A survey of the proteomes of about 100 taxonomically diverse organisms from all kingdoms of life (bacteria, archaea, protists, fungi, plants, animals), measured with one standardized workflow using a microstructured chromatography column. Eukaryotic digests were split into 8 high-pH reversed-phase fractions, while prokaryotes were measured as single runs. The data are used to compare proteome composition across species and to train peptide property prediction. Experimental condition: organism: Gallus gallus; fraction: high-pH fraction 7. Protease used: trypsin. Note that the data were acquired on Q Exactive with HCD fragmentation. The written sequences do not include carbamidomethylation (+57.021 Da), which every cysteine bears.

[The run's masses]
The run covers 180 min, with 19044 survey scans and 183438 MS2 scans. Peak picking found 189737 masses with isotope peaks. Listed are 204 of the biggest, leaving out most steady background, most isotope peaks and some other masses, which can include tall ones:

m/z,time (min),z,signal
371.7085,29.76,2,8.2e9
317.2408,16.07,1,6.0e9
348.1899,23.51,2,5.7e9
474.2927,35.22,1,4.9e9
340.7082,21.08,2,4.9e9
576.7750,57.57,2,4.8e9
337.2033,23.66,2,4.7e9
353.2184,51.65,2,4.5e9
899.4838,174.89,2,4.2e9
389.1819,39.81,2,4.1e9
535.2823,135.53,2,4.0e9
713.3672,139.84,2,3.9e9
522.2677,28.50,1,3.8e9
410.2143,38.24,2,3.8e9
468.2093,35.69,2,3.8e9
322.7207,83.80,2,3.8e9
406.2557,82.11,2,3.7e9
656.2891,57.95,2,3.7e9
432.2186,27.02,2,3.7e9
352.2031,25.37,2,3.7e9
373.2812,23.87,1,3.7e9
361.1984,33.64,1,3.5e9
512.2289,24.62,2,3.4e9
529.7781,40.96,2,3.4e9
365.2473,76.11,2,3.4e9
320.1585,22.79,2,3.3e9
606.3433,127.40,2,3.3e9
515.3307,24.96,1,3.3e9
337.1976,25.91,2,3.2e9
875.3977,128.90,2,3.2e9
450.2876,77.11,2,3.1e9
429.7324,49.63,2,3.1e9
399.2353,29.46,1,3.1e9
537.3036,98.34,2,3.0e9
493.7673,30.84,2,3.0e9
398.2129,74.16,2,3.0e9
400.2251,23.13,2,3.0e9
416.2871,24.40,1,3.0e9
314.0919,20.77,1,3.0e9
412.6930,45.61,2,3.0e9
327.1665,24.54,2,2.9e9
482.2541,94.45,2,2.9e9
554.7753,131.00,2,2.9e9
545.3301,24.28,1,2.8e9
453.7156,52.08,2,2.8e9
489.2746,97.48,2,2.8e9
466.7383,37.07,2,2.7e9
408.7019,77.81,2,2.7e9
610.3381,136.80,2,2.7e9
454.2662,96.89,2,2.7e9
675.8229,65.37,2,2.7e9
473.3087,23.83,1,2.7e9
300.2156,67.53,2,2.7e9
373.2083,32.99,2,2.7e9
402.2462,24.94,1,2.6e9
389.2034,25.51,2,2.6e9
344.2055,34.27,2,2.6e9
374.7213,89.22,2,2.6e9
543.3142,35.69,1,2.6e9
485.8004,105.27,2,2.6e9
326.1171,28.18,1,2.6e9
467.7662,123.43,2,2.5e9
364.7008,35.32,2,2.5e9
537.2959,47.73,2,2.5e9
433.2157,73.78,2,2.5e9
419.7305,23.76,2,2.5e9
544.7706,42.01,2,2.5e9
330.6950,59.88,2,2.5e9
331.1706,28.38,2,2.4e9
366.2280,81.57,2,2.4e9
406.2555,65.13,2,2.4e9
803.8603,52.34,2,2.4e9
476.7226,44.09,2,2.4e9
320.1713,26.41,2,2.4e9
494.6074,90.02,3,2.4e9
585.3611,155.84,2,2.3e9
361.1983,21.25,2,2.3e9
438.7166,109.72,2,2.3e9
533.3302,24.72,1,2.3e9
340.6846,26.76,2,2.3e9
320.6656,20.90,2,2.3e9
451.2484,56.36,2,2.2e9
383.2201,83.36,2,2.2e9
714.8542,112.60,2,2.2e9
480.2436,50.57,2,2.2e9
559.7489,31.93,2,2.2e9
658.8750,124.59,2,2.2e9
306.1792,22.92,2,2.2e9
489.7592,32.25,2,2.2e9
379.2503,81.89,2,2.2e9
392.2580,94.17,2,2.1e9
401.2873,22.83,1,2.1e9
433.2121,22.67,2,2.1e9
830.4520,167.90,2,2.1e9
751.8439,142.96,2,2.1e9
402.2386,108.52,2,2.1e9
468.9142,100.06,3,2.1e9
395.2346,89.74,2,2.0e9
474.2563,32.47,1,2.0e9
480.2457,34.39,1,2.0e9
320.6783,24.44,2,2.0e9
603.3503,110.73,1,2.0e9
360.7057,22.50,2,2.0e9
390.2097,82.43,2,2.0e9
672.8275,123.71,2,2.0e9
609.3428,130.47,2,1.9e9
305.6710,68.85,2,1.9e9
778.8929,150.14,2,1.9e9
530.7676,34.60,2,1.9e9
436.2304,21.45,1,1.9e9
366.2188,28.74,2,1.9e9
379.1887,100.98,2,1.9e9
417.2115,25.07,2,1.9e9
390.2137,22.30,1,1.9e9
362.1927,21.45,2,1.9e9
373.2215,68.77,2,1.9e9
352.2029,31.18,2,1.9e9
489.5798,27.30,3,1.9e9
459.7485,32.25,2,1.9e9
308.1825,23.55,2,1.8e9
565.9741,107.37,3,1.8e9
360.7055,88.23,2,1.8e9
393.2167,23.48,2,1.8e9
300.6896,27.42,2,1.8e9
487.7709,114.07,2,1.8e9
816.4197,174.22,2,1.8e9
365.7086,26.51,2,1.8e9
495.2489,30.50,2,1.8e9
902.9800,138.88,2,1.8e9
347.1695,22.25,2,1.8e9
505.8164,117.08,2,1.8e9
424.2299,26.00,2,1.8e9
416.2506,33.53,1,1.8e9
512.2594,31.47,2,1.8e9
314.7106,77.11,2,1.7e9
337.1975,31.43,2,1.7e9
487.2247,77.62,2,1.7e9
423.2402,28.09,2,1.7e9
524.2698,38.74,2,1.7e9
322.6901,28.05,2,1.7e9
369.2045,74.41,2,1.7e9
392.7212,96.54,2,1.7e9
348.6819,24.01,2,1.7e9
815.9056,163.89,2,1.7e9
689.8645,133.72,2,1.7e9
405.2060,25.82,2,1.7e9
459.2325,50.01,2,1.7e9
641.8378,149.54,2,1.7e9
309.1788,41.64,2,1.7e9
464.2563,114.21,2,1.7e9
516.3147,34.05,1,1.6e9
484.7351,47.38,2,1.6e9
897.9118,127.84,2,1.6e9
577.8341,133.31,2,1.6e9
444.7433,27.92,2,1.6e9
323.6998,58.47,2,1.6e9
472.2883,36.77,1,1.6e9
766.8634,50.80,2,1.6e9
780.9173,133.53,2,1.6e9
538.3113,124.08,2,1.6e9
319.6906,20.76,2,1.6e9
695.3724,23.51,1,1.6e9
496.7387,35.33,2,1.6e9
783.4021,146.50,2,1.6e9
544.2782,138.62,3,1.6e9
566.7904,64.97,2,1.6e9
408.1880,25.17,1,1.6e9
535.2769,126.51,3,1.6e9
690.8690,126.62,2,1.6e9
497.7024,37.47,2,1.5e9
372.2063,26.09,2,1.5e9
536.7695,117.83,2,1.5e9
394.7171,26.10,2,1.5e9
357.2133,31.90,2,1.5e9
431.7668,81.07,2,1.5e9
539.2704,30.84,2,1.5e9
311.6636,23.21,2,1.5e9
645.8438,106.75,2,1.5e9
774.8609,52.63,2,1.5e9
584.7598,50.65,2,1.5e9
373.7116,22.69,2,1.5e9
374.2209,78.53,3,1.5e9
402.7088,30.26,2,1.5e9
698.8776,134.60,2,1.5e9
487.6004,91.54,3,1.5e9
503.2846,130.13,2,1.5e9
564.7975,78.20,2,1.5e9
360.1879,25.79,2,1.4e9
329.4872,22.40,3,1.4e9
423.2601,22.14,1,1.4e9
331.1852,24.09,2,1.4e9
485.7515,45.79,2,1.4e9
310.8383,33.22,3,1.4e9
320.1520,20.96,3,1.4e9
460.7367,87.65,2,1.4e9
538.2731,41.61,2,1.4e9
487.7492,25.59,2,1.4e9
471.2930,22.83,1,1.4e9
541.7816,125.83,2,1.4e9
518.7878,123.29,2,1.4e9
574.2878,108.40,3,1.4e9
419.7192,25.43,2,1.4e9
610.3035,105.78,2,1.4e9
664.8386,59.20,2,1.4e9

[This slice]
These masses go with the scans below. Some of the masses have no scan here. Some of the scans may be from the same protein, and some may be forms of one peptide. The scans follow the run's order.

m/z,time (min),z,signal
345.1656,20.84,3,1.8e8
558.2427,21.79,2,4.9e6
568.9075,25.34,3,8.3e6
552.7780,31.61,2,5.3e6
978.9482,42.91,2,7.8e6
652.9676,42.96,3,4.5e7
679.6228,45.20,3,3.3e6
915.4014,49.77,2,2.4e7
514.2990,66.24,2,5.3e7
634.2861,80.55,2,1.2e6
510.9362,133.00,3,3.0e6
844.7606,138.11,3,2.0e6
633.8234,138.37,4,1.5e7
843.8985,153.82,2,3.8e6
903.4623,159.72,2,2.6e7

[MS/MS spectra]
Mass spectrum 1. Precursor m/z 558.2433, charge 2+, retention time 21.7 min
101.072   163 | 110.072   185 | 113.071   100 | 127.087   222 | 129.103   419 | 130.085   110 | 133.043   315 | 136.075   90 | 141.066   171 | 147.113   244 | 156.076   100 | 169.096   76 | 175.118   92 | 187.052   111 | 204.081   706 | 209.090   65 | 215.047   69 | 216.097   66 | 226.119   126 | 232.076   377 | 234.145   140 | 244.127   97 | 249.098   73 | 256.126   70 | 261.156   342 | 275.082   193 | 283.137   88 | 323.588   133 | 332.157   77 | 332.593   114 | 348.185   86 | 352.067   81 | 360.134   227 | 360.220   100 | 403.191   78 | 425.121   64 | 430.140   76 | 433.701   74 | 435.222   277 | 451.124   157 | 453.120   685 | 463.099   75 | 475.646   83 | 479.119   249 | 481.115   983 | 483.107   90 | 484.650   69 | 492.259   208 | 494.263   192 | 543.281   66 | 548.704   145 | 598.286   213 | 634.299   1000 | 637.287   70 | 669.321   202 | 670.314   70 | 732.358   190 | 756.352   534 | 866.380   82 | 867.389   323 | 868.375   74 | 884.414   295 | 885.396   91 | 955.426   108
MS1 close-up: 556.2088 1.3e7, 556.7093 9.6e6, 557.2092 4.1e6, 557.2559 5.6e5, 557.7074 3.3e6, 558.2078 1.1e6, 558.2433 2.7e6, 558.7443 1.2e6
Proposed sequence: CAQSAYSNSK (confidence 0.99)
Peaks accounted for: 147.113 -> y1 | 234.145 -> y2 | 348.185 -> y3 | 435.222 -> y4 | 598.286 -> y5 | 669.321 -> y6 | 756.352 -> y7 | 884.414 -> y8 | 232.076 -> b2 | 360.134 -> b3 | 129.103 -> y1-H2O | 130.085 -> y1-NH3 | 867.389 -> y8-NH3 | 433.701 -> y8-H2O++ | 430.140 -> b4-NH3 | 133.043 -> a1 | 204.081 -> a2 | 101.072 -> imm(Q) | 136.075 -> imm(Y)

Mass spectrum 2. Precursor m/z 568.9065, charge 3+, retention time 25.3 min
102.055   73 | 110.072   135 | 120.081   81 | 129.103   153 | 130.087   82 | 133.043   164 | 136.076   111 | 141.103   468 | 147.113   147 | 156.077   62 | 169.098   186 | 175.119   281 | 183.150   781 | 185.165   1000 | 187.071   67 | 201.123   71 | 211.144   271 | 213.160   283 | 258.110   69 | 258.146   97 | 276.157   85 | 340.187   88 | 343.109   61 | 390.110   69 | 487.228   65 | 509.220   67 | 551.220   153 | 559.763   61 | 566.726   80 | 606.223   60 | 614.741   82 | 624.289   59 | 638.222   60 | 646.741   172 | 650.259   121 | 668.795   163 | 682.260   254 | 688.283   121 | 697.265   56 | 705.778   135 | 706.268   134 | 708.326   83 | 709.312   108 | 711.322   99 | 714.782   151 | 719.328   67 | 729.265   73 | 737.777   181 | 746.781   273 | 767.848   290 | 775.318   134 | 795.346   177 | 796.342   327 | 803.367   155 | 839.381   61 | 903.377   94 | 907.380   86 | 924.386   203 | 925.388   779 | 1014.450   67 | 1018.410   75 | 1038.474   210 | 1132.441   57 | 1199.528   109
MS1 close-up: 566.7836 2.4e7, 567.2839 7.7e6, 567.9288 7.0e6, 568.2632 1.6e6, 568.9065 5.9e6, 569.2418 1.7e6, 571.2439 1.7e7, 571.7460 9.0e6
Proposed sequence: LVEACNDQSHNM[Oxidation]DR (confidence 0.99)
Peaks accounted for: 175.119 -> y1 | 551.220 -> y4 | 688.283 -> y5 | 775.318 -> y6 | 903.377 -> y7 | 1018.410 -> y8 | 1132.441 -> y9 | 566.726 -> y9++ | 646.741 -> y10++ | 682.260 -> y11++ | 746.781 -> y12++ | 213.160 -> b2 | 487.228 -> y4-CH4SO | 624.289 -> y5-CH4SO | 711.322 -> y6-CH4SO | 839.381 -> y7-CH4SO | 614.741 -> y10-CH4SO++ | 638.222 -> y10-NH3++ | 650.259 -> y11-CH4SO++ | 714.782 -> y12-CH4SO++ | 737.777 -> y12-H2O++ | 185.165 -> a2 | 390.110 -> CND internal | 102.055 -> imm(E) | 110.072 -> imm(H) | 133.043 -> imm(C(cam))

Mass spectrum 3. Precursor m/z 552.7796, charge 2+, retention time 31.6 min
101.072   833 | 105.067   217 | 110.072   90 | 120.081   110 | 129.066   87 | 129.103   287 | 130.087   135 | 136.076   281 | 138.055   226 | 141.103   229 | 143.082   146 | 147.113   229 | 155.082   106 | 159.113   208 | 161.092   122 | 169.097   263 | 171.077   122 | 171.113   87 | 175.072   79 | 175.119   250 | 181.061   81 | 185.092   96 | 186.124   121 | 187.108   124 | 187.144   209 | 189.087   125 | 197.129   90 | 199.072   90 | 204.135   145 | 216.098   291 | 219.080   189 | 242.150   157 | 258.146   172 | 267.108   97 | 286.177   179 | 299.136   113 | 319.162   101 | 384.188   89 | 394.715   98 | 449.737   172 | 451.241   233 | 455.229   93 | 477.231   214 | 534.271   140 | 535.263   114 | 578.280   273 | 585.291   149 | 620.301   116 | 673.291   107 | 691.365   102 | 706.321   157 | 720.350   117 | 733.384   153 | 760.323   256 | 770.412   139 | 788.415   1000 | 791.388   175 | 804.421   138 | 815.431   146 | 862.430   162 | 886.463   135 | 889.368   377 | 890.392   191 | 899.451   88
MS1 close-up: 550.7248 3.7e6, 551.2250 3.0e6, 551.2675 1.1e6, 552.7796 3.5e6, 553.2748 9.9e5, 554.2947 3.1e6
Proposed sequence: TSQPLTGTN[Deamidated]GK (confidence 0.99)
Peaks accounted for: 147.113 -> y1 | 204.135 -> y2 | 319.162 -> y3 | 477.231 -> y5 | 578.280 -> y6 | 691.365 -> y7 | 788.415 -> y8 | 394.715 -> y8++ | 189.087 -> b2 | 129.103 -> y1-H2O | 130.087 -> y1-NH3 | 186.124 -> y2-H2O | 187.108 -> y2-NH3 | 770.412 -> y8-H2O | 899.451 -> y9-NH3 | 449.737 -> y9-H2O++ | 171.077 -> b2-H2O | 299.136 -> b3-H2O | 161.092 -> a2 | 585.291 -> PLTGTN[Deamidated] internal | 101.072 -> imm(Q)

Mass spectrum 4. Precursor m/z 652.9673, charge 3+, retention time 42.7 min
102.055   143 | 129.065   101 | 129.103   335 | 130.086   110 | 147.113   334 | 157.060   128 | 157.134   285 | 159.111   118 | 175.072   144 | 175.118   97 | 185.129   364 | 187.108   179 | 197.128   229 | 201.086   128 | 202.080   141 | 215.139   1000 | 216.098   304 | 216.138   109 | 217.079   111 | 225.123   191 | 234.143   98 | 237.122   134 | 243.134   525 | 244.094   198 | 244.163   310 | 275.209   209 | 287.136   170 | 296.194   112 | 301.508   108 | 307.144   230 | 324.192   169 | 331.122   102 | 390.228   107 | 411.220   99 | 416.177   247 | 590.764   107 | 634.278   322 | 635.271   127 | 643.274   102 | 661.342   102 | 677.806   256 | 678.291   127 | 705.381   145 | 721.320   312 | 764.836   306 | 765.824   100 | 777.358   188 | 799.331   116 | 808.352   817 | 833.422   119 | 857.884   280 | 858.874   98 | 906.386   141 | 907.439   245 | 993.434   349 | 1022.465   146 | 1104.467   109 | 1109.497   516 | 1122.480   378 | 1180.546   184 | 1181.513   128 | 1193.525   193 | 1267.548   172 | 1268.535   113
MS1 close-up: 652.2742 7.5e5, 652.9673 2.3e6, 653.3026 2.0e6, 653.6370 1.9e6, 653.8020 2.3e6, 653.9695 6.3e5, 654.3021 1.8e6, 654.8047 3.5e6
Proposed sequence: ELVSSSSSASDSDSEVDKK (confidence 0.99)
Peaks accounted for: 147.113 -> y1 | 275.209 -> y2 | 705.381 -> y6 | 907.439 -> y8 | 1022.465 -> y9 | 1109.497 -> y10 | 677.806 -> y13++ | 721.320 -> y14++ | 764.836 -> y15++ | 808.352 -> y16++ | 857.884 -> y17++ | 243.134 -> b2 | 777.358 -> b8 | 129.103 -> y1-H2O | 130.086 -> y1-NH3 | 187.108 -> y3-NH3++ | 225.123 -> b2-H2O | 324.192 -> b3-H2O | 411.220 -> b4-H2O | 102.055 -> a1 | 215.139 -> a2 | 157.060 -> SS-H2O internal | 175.072 -> SS internal

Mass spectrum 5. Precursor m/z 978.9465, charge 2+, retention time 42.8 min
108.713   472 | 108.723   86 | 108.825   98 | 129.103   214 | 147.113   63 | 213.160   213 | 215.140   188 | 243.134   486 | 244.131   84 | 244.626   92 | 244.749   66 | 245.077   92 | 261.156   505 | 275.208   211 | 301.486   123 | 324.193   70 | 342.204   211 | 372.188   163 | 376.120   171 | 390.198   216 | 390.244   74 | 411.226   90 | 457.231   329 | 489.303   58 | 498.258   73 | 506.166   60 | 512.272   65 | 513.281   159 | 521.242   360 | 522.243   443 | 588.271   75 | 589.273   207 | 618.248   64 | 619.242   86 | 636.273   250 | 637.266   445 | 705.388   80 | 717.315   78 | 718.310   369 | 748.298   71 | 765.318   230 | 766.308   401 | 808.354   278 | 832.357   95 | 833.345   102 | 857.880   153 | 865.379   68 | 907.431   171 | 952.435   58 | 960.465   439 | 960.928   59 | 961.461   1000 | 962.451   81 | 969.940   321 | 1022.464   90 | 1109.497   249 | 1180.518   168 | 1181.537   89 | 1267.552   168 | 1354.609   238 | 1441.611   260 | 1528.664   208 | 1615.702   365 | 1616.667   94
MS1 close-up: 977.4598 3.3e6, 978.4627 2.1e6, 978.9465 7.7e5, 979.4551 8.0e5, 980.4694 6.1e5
Same neutral mass as scan 4, at another charge and at about the same time. Shared peaks include scan 4's y1, y2, y6, y8, y9, y10, y16++ and y17++.
Proposed sequence: ELVSSSSSASDSDSEVDKK (confidence 0.99)
Peaks accounted for: 147.113 -> y1 | 275.208 -> y2 | 489.303 -> y4 | 705.388 -> y6 | 907.431 -> y8 | 1022.464 -> y9 | 1109.497 -> y10 | 1180.518 -> y11 | 1267.552 -> y12 | 1354.609 -> y13 | 1441.611 -> y14 | 1528.664 -> y15 | 1615.702 -> y16 | 808.354 -> y16++ | 857.880 -> y17++ | 243.134 -> b2 | 342.204 -> b3 | 129.103 -> y1-H2O | 324.193 -> b3-H2O | 411.226 -> b4-H2O | 498.258 -> b5-H2O | 215.140 -> a2 | 969.940 -> prec-H2O++

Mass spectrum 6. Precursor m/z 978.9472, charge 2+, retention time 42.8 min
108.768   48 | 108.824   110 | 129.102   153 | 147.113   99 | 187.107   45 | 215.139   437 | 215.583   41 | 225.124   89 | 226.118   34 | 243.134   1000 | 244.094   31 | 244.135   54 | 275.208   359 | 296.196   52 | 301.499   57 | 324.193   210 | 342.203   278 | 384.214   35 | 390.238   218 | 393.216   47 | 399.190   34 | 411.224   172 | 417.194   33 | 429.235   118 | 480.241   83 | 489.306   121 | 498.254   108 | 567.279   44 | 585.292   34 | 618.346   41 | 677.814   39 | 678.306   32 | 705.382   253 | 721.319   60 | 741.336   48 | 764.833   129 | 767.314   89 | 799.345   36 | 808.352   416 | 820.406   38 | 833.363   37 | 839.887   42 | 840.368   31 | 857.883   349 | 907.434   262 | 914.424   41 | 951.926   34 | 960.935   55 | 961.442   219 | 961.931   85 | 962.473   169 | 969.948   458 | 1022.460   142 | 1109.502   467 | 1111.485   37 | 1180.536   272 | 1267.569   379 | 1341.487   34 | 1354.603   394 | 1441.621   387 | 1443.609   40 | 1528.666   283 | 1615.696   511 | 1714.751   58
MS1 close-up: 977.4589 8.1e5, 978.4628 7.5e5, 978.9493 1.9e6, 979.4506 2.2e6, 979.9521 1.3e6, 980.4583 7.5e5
The same neutral mass as scan 4, in a different charge state and at about the same time. The peaks in common include scan 4's y8, y9, y10, y13++, y14++, y15++, y16++ and y17++.
Proposed sequence: ELVSSSSSASDSDSEVDKK (confidence 0.99)
Peaks accounted for: 147.113 -> y1 | 275.208 -> y2 | 390.238 -> y3 | 489.306 -> y4 | 618.346 -> y5 | 705.382 -> y6 | 820.406 -> y7 | 907.434 -> y8 | 1022.460 -> y9 | 1109.502 -> y10 | 1180.536 -> y11 | 1267.569 -> y12 | 1354.603 -> y13 | 677.814 -> y13++ | 1441.621 -> y14 | 721.319 -> y14++ | 1528.666 -> y15 | 764.833 -> y15++ | 1615.696 -> y16 | 808.352 -> y16++ | 1714.751 -> y17 | 857.883 -> y17++ | 914.424 -> y18++ | 243.134 -> b2 | 342.203 -> b3 | 429.235 -> b4 | 129.102 -> y1-H2O | 799.345 -> y16-H2O++ | 225.124 -> b2-H2O | 324.193 -> b3-H2O | 411.224 -> b4-H2O | 498.254 -> b5-H2O | 585.292 -> b6-H2O | 215.139 -> a2 | 969.948 -> prec-H2O++ | 187.107 -> VS internal

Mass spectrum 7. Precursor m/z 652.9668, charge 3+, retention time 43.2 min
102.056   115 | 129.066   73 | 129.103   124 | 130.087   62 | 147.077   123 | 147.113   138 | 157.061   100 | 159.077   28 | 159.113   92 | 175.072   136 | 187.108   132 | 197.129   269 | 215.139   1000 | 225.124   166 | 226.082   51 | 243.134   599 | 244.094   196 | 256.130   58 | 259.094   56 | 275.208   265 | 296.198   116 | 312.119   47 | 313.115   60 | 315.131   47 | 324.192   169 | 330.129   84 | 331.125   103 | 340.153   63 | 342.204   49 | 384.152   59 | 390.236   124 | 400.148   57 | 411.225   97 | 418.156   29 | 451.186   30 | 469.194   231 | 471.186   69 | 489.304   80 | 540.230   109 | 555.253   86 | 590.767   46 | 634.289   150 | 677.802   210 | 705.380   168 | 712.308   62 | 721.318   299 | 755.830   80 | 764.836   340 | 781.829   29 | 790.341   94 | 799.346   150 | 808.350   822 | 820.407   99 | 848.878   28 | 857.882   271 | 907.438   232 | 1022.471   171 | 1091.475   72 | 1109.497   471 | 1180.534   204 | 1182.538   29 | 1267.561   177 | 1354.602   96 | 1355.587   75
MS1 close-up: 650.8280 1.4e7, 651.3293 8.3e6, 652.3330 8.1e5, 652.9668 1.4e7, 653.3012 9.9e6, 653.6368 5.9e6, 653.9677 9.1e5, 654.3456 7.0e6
Same neutral mass as scan 5, at another charge and at about the same time. Recurring here: scan 5's y8, y9, y10, y11, y12, y13, y16++ and y17++.
Proposed sequence: ELVSSSSSASDSDSEVDKK (confidence 0.99)
Peaks accounted for: 147.113 -> y1 | 275.208 -> y2 | 390.236 -> y3 | 489.304 -> y4 | 705.380 -> y6 | 820.407 -> y7 | 907.438 -> y8 | 1022.471 -> y9 | 1109.497 -> y10 | 555.253 -> y10++ | 1180.534 -> y11 | 590.767 -> y11++ | 1267.561 -> y12 | 634.289 -> y12++ | 1354.602 -> y13 | 677.802 -> y13++ | 721.318 -> y14++ | 764.836 -> y15++ | 808.350 -> y16++ | 857.882 -> y17++ | 243.134 -> b2 | 342.204 -> b3 | 129.103 -> y1-H2O | 130.087 -> y1-NH3 | 187.108 -> y3-NH3++ | 712.308 -> y14-H2O++ | 755.830 -> y15-H2O++ | 799.346 -> y16-H2O++ | 848.878 -> y17-H2O++ | 225.124 -> b2-H2O | 324.192 -> b3-H2O | 411.225 -> b4-H2O | 102.056 -> a1 | 215.139 -> a2 | 147.077 -> SS-CO internal | 157.061 -> SS-H2O internal | 159.077 -> SA internal | 175.072 -> SS internal

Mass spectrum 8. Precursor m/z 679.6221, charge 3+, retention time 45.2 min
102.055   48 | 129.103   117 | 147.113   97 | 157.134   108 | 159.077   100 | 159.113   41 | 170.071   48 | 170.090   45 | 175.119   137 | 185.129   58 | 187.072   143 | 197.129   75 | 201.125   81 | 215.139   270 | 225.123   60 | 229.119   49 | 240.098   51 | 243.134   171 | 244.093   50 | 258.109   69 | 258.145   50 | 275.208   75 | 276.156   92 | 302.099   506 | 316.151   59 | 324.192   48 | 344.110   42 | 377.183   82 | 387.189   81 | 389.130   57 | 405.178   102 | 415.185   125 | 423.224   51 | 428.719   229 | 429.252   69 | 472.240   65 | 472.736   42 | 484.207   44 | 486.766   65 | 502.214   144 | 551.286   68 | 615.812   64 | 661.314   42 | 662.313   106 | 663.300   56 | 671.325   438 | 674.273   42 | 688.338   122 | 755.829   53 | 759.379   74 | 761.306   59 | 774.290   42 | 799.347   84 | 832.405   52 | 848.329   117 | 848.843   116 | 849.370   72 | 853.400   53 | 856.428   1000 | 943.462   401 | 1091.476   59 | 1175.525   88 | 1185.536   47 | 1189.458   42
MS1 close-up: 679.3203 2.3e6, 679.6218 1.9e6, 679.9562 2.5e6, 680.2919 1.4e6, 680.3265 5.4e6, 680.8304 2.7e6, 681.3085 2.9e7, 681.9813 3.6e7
Proposed sequence: ELVSSSSSASDS[Phospho]DSEVDKK (confidence 0.30) / ELVSSSSSASDSDS[Phospho]EVDKK (confidence 0.25) / ELVSSSSSAS[Phospho]DSDSEVDKK (confidence 0.25) / something unlisted (confidence 0.20)
Peaks accounted for, assuming the first: 147.113 -> y1 | 275.208 -> y2 | 1189.458 -> y10 | 674.273 -> y12++ | 761.306 -> y14++ | 848.329 -> y16++ | 243.134 -> b2 | 129.103 -> y1-H2O | 688.338 -> y6-NH3 | 1091.476 -> y10-H3PO4 | 755.829 -> y15-H3PO4++ | 799.347 -> y16-H3PO4++ | 225.123 -> b2-H2O | 324.192 -> b3-H2O | 102.055 -> a1 | 215.139 -> a2

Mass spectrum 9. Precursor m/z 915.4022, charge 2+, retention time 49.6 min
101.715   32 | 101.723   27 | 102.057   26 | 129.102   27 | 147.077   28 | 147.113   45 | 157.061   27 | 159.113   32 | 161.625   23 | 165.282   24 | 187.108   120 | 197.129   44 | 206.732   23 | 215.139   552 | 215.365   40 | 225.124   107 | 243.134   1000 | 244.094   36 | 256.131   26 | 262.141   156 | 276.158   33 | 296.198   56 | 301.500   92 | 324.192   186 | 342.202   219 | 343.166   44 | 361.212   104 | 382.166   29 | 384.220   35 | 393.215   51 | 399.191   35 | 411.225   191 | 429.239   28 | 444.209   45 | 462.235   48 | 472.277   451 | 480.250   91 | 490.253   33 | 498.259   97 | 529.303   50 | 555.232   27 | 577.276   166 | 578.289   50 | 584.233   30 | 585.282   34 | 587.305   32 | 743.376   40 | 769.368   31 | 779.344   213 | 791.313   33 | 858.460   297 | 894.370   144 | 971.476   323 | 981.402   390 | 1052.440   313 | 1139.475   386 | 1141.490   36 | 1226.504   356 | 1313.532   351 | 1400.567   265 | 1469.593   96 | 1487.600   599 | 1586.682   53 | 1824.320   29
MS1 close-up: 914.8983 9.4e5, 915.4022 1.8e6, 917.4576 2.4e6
Proposed sequence: ELVSSSSSASDSDSEVDK as its M+1 isotope (confidence 0.99)
Peaks accounted for: 147.113 -> y1 | 262.141 -> y2 | 361.212 -> y3 | 490.253 -> y4 | 779.344 -> y7 | 894.370 -> y8 | 981.402 -> y9 | 1052.440 -> y10 | 1139.475 -> y11 | 1226.504 -> y12 | 1313.532 -> y13 | 1400.567 -> y14 | 1487.600 -> y15 | 1586.682 -> y16 | 243.134 -> b2 | 342.202 -> b3 | 429.239 -> b4 | 129.102 -> y1-H2O | 1469.593 -> y15-H2O | 225.124 -> b2-H2O | 324.192 -> b3-H2O | 411.225 -> b4-H2O | 498.259 -> b5-H2O | 585.282 -> b6-H2O | 102.057 -> a1 | 215.139 -> a2 | 159.113 -> VS-CO internal | 187.108 -> VS internal

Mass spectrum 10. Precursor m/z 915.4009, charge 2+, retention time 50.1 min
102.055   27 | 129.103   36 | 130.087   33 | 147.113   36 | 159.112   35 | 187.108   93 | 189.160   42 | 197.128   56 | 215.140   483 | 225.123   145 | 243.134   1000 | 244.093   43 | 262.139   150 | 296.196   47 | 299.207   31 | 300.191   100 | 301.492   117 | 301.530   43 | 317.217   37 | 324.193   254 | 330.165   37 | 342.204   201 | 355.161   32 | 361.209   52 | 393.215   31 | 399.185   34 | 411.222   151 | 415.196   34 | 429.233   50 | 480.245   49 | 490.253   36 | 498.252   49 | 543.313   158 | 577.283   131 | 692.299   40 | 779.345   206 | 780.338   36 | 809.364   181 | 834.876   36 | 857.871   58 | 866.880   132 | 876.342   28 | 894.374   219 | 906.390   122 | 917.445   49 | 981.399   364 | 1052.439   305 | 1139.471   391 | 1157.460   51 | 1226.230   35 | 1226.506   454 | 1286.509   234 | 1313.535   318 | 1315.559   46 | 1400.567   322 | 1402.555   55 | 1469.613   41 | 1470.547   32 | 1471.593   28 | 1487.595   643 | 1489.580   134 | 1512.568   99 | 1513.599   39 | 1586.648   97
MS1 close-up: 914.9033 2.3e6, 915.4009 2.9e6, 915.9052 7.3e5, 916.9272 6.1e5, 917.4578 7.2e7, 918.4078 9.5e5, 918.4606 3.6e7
Proposed sequence: ELVSSSSSASDSDSEVDK as its M+1 isotope (confidence 0.99)
Peaks accounted for: 147.113 -> y1 | 262.139 -> y2 | 361.209 -> y3 | 490.253 -> y4 | 577.283 -> y5 | 692.299 -> y6 | 779.345 -> y7 | 894.374 -> y8 | 981.399 -> y9 | 1052.439 -> y10 | 1139.471 -> y11 | 1226.506 -> y12 | 1313.535 -> y13 | 1400.567 -> y14 | 1487.595 -> y15 | 1586.648 -> y16 | 243.134 -> b2 | 342.204 -> b3 | 429.233 -> b4 | 129.103 -> y1-H2O | 130.087 -> y1-NH3 | 1469.613 -> y15-H2O | 1470.547 -> y15-NH3 | 225.123 -> b2-H2O | 324.193 -> b3-H2O | 411.222 -> b4-H2O | 498.252 -> b5-H2O | 102.055 -> a1 | 215.140 -> a2 | 906.390 -> prec-NH3++ | 159.112 -> VS-CO internal | 187.108 -> VS internal | 300.191 -> LVS internal

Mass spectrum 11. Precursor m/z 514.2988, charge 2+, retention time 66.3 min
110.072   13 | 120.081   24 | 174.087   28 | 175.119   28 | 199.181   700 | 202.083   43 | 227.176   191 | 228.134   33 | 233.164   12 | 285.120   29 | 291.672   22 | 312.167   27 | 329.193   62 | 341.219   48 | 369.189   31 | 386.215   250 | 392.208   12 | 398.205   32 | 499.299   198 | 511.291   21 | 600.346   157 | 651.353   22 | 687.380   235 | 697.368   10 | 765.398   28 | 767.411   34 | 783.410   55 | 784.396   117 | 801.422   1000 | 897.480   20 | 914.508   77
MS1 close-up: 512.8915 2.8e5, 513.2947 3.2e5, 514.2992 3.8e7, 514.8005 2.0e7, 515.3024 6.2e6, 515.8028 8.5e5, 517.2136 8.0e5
Proposed sequence: LINSTLGPGR (confidence 0.99)
Peaks accounted for: 175.119 -> y1 | 329.193 -> y3 | 386.215 -> y4 | 499.299 -> y5 | 600.346 -> y6 | 687.380 -> y7 | 801.422 -> y8 | 914.508 -> y9 | 227.176 -> b2 | 341.219 -> b3 | 312.167 -> y3-NH3 | 369.189 -> y4-NH3 | 291.672 -> y6-H2O++ | 783.410 -> y8-H2O | 784.396 -> y8-NH3 | 392.208 -> y8-H2O++ | 897.480 -> y9-NH3 | 511.291 -> b5-H2O | 199.181 -> a2 | 174.087 -> NS-CO internal | 202.083 -> NS internal | 228.134 -> IN internal

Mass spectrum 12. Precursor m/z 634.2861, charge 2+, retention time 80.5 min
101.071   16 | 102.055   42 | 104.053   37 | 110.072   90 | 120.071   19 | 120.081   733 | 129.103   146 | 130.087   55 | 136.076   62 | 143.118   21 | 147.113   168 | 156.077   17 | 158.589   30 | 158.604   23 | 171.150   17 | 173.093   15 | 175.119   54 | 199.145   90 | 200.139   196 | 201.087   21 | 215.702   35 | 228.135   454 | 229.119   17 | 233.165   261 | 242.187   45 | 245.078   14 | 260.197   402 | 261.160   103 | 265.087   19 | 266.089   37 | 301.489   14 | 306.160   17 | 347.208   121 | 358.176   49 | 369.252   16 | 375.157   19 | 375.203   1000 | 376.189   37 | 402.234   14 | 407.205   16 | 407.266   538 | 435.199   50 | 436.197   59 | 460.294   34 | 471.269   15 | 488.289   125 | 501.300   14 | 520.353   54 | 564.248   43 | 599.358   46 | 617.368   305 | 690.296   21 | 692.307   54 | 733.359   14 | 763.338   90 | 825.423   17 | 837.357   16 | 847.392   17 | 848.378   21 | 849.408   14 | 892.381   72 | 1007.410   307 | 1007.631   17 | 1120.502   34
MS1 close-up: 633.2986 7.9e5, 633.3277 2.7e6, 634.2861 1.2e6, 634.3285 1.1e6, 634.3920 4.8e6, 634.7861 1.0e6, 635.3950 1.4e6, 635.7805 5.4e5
Proposed sequence: FLDEAQEEMR (confidence 0.99)
Peaks accounted for: 175.119 -> y1 | 306.160 -> y2 | 435.199 -> y3 | 564.248 -> y4 | 692.307 -> y5 | 763.338 -> y6 | 892.381 -> y7 | 1007.410 -> y8 | 1120.502 -> y9 | 261.160 -> b2 | 376.189 -> b3 | 358.176 -> b3-H2O | 233.165 -> a2 | 101.071 -> imm(Q) | 102.055 -> imm(E) | 104.053 -> imm(M) | 120.081 -> imm(F)

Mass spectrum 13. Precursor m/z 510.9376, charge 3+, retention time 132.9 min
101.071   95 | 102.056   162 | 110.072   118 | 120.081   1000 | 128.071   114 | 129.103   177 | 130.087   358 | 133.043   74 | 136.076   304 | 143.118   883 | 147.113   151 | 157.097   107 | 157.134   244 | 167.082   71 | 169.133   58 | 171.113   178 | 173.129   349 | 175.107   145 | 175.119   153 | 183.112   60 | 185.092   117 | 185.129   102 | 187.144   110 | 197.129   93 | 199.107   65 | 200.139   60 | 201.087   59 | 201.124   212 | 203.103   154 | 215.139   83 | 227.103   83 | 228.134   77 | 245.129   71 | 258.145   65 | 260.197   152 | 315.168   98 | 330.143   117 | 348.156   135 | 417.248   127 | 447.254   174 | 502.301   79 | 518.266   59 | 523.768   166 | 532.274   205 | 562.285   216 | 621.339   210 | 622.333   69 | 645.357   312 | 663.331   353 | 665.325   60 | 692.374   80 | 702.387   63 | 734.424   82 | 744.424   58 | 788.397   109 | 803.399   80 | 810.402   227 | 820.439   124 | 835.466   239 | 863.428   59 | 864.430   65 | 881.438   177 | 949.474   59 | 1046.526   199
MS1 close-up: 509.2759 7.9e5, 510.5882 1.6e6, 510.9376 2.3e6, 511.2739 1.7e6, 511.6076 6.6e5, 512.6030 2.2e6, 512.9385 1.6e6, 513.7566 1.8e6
Proposed sequence: GISLNPEQW[Trp->Kynurenin]NQLK (confidence 0.90)
Peaks accounted for: 147.113 -> y1 | 260.197 -> y2 | 502.301 -> y4 | 692.374 -> y5 | 820.439 -> y6 | 949.474 -> y7 | 1046.526 -> y8 | 523.768 -> y8++ | 171.113 -> b2 | 258.145 -> b3 | 129.103 -> y1-H2O | 130.087 -> y1-NH3 | 803.399 -> y6-NH3 | 143.118 -> a2 | 315.168 -> SLN internal | 101.071 -> imm(Q) | 102.056 -> imm(E)

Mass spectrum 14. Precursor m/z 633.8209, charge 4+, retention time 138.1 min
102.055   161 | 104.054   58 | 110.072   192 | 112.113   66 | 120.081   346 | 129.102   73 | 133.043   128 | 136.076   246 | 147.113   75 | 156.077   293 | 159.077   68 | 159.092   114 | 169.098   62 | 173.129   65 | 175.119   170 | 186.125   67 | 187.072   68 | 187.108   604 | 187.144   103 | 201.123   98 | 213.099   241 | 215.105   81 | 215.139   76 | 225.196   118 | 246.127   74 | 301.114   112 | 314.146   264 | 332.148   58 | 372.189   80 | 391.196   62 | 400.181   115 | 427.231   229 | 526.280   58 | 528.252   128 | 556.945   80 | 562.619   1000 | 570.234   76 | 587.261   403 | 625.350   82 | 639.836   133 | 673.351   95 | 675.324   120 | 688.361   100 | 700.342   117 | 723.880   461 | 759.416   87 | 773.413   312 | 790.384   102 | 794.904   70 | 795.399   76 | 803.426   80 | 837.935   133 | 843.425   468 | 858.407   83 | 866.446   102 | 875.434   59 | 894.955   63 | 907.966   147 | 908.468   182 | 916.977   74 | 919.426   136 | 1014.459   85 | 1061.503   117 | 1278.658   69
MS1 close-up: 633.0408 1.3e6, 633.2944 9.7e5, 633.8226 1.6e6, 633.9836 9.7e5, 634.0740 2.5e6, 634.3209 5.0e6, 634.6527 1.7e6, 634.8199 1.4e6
Proposed sequence: ADNVVLHRPFEPAVEGTLCLTGH (confidence 0.99)
Peaks accounted for: 156.077 -> y1 | 213.099 -> y2 | 314.146 -> y3 | 427.231 -> y4 | 587.261 -> y5 | 700.342 -> y6 | 858.407 -> y8 | 187.072 -> b2 | 301.114 -> b3 | 400.181 -> b4 | 1278.658 -> b11 | 639.836 -> b11++ | 688.361 -> b12++ | 723.880 -> b13++ | 773.413 -> b14++ | 837.935 -> b15++ | 866.446 -> b16++ | 916.977 -> b17++ | 907.966 -> b17-H2O++ | 159.077 -> a2 | 372.189 -> a4 | 169.098 -> PA internal | 187.144 -> TL-CO internal | 215.139 -> TL internal | 102.055 -> imm(E) | 110.072 -> imm(H) | 120.081 -> imm(F) | 133.043 -> imm(C(cam)) | 908.468 -> b17-H2O++ isotope

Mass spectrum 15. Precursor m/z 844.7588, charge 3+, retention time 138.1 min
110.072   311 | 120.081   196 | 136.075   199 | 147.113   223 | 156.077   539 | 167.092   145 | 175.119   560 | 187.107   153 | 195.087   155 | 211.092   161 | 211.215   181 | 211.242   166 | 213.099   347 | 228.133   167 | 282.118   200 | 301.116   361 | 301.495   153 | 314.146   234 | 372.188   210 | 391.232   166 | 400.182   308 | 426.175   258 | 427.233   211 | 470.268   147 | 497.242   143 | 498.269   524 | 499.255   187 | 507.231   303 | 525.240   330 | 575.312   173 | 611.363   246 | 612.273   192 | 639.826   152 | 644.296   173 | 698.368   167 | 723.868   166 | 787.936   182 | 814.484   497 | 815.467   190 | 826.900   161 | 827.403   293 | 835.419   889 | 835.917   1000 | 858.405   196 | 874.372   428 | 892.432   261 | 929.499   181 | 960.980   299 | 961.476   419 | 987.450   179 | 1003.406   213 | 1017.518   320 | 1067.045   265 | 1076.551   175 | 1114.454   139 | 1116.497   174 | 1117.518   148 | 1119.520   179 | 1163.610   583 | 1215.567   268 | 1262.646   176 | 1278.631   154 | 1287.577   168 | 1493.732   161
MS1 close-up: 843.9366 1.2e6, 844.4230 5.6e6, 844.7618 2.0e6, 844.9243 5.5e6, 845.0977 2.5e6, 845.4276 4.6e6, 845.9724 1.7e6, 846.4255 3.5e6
Same neutral mass as scan 14, at another charge and at about the same time. Shared peaks include that scan's b4, b11++, b13++, y1, y2, y3, y4 and y8.
Proposed sequence: ADNVVLHRPFEPAVEGTLCLTGH (confidence 0.99)
Peaks accounted for: 156.077 -> y1 | 213.099 -> y2 | 314.146 -> y3 | 427.233 -> y4 | 858.405 -> y8 | 987.450 -> y9 | 892.432 -> y16++ | 960.980 -> y17++ | 1017.518 -> y18++ | 1067.045 -> y19++ | 301.116 -> b3 | 400.182 -> b4 | 499.255 -> b5 | 575.312 -> b10++ | 639.826 -> b11++ | 723.868 -> b13++ | 195.087 -> y2-H2O | 372.188 -> a4 | 110.072 -> imm(H) | 120.081 -> imm(F) | 961.476 -> y17++ isotope

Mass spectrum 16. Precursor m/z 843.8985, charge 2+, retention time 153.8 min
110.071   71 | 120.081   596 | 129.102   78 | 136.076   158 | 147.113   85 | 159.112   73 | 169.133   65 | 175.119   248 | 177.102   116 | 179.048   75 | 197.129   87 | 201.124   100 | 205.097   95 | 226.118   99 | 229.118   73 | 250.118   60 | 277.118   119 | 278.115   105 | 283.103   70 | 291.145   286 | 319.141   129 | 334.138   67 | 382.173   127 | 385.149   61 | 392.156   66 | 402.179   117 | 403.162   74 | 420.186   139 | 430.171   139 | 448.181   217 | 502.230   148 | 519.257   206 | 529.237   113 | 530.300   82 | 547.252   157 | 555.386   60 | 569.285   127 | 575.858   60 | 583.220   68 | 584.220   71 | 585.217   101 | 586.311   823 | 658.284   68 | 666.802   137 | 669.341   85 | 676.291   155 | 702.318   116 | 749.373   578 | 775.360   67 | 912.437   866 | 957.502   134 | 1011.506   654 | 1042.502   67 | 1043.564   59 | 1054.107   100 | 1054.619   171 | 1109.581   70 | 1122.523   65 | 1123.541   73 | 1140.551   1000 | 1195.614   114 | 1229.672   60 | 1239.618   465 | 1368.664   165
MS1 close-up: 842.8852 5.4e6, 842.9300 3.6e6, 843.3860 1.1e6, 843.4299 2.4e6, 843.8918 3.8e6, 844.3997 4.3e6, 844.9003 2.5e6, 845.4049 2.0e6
Proposed sequence: GGGFEVEVYYPQWR (confidence 0.99)
Peaks accounted for: 175.119 -> y1 | 586.311 -> y4 | 749.373 -> y5 | 912.437 -> y6 | 1011.506 -> y7 | 1140.551 -> y8 | 1239.618 -> y9 | 1368.664 -> y10 | 319.141 -> b4 | 448.181 -> b5 | 547.252 -> b6 | 676.291 -> b7 | 775.360 -> b8 | 569.285 -> y4-NH3 | 430.171 -> b5-H2O | 529.237 -> b6-H2O | 658.284 -> b7-H2O | 291.145 -> a4 | 420.186 -> a5 | 519.257 -> a6 | 177.102 -> GF-CO internal | 201.124 -> EV-CO internal | 205.097 -> GF internal | 226.118 -> PQ internal | 229.118 -> EV internal | 277.118 -> FE internal | 334.138 -> GFE internal | 120.081 -> imm(F) | 136.076 -> imm(Y)

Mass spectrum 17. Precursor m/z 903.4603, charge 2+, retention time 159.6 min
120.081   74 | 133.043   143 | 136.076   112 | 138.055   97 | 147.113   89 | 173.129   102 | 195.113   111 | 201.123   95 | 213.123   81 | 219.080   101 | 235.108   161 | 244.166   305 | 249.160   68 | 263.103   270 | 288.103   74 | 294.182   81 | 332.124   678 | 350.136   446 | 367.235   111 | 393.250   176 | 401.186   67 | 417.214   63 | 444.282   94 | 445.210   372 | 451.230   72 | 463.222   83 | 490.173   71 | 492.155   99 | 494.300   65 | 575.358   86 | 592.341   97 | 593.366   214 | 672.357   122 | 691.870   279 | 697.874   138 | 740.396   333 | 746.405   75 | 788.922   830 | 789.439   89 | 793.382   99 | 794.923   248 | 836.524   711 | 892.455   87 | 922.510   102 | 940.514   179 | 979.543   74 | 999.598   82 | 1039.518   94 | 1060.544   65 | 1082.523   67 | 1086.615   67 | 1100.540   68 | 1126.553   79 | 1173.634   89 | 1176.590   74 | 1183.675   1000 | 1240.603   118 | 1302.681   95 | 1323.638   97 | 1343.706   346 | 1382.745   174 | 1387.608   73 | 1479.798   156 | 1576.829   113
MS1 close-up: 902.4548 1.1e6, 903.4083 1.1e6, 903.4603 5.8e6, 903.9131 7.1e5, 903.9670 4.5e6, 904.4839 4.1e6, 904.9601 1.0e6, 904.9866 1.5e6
Proposed sequence: DFSICPSYPPVVTVPK (confidence 0.99)
Peaks accounted for: 147.113 -> y1 | 244.166 -> y2 | 444.282 -> y4 | 836.524 -> y8 | 999.598 -> y9 | 1086.615 -> y10 | 1183.675 -> y11 | 592.341 -> y11++ | 1343.706 -> y12 | 672.357 -> y12++ | 263.103 -> b2 | 350.136 -> b3 | 463.222 -> b4 | 332.124 -> b3-H2O | 445.210 -> b4-H2O | 235.108 -> a2 | 173.129 -> SI-CO internal | 195.113 -> PP internal | 201.123 -> SI internal | 294.182 -> PPV internal | 393.250 -> PPVV internal | 494.300 -> PPVVT internal | 593.366 -> PPVVTV internal | 120.081 -> imm(F) | 133.043 -> imm(C(cam)) | 136.076 -> imm(Y)
Likely also present: AM[Oxidation]SIM[Oxidation]NSFVNDIFER/2 at m/z 903.41, with 219.080 -> b2 | 451.230 -> y3 | 793.382 -> y6 | 892.455 -> y7 | 1039.518 -> y8 | 1126.553 -> y9 | 1240.603 -> y10

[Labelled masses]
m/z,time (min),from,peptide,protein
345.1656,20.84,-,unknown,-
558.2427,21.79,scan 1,CAQSAYSNSK,MTMR9
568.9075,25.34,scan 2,LVEACNDQSHNM[Oxidation]DR,MTMR9
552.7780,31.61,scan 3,TSQPLTGTN[Deamidated]GK,MTMR9
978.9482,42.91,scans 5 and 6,ELVSSSSSASDSDSEVDKK,SUB1
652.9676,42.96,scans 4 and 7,ELVSSSSSASDSDSEVDKK,SUB1
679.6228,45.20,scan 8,ELVSSSSSASDS[Phospho]DSEVDKK (only a guess),"SUB1, if the peptide is right"
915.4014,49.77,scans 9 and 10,ELVSSSSSASDSDSEVDK as its M+1 isotope,SUB1
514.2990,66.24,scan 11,LINSTLGPGR,MTMR9
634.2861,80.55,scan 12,FLDEAQEEMR,MTMR9
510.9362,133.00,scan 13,GISLNPEQW[Trp->Kynurenin]NQLK,SUB1
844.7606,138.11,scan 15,ADNVVLHRPFEPAVEGTLCLTGH,MTMR9
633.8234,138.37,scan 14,ADNVVLHRPFEPAVEGTLCLTGH,MTMR9
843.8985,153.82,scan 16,GGGFEVEVYYPQWR,MTMR9
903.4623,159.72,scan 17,DFSICPSYPPVVTVPK,MTMR9

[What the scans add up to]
- Scans 1, 2, 3, 11, 12, 14, 15, 16 and 17: 8 peptides of Myotubularin-related protein 9 (MTMR9, A0A8V0YK87). These scans cover residues 12-34, 152-167, 203-213, 221-230, 250-263, 282-295, 381-390 and 508-517 of its 563 residues.
- Scans 4, 5, 6, 7, 9, 10 and 13: 3 peptides of Activated RNA polymerase II transcriptional coactivator p15 (SUB1, Q5ZK63). These scans cover residues 6-24 and 101-113 of its 126 residues. Scan 8 may belong here too.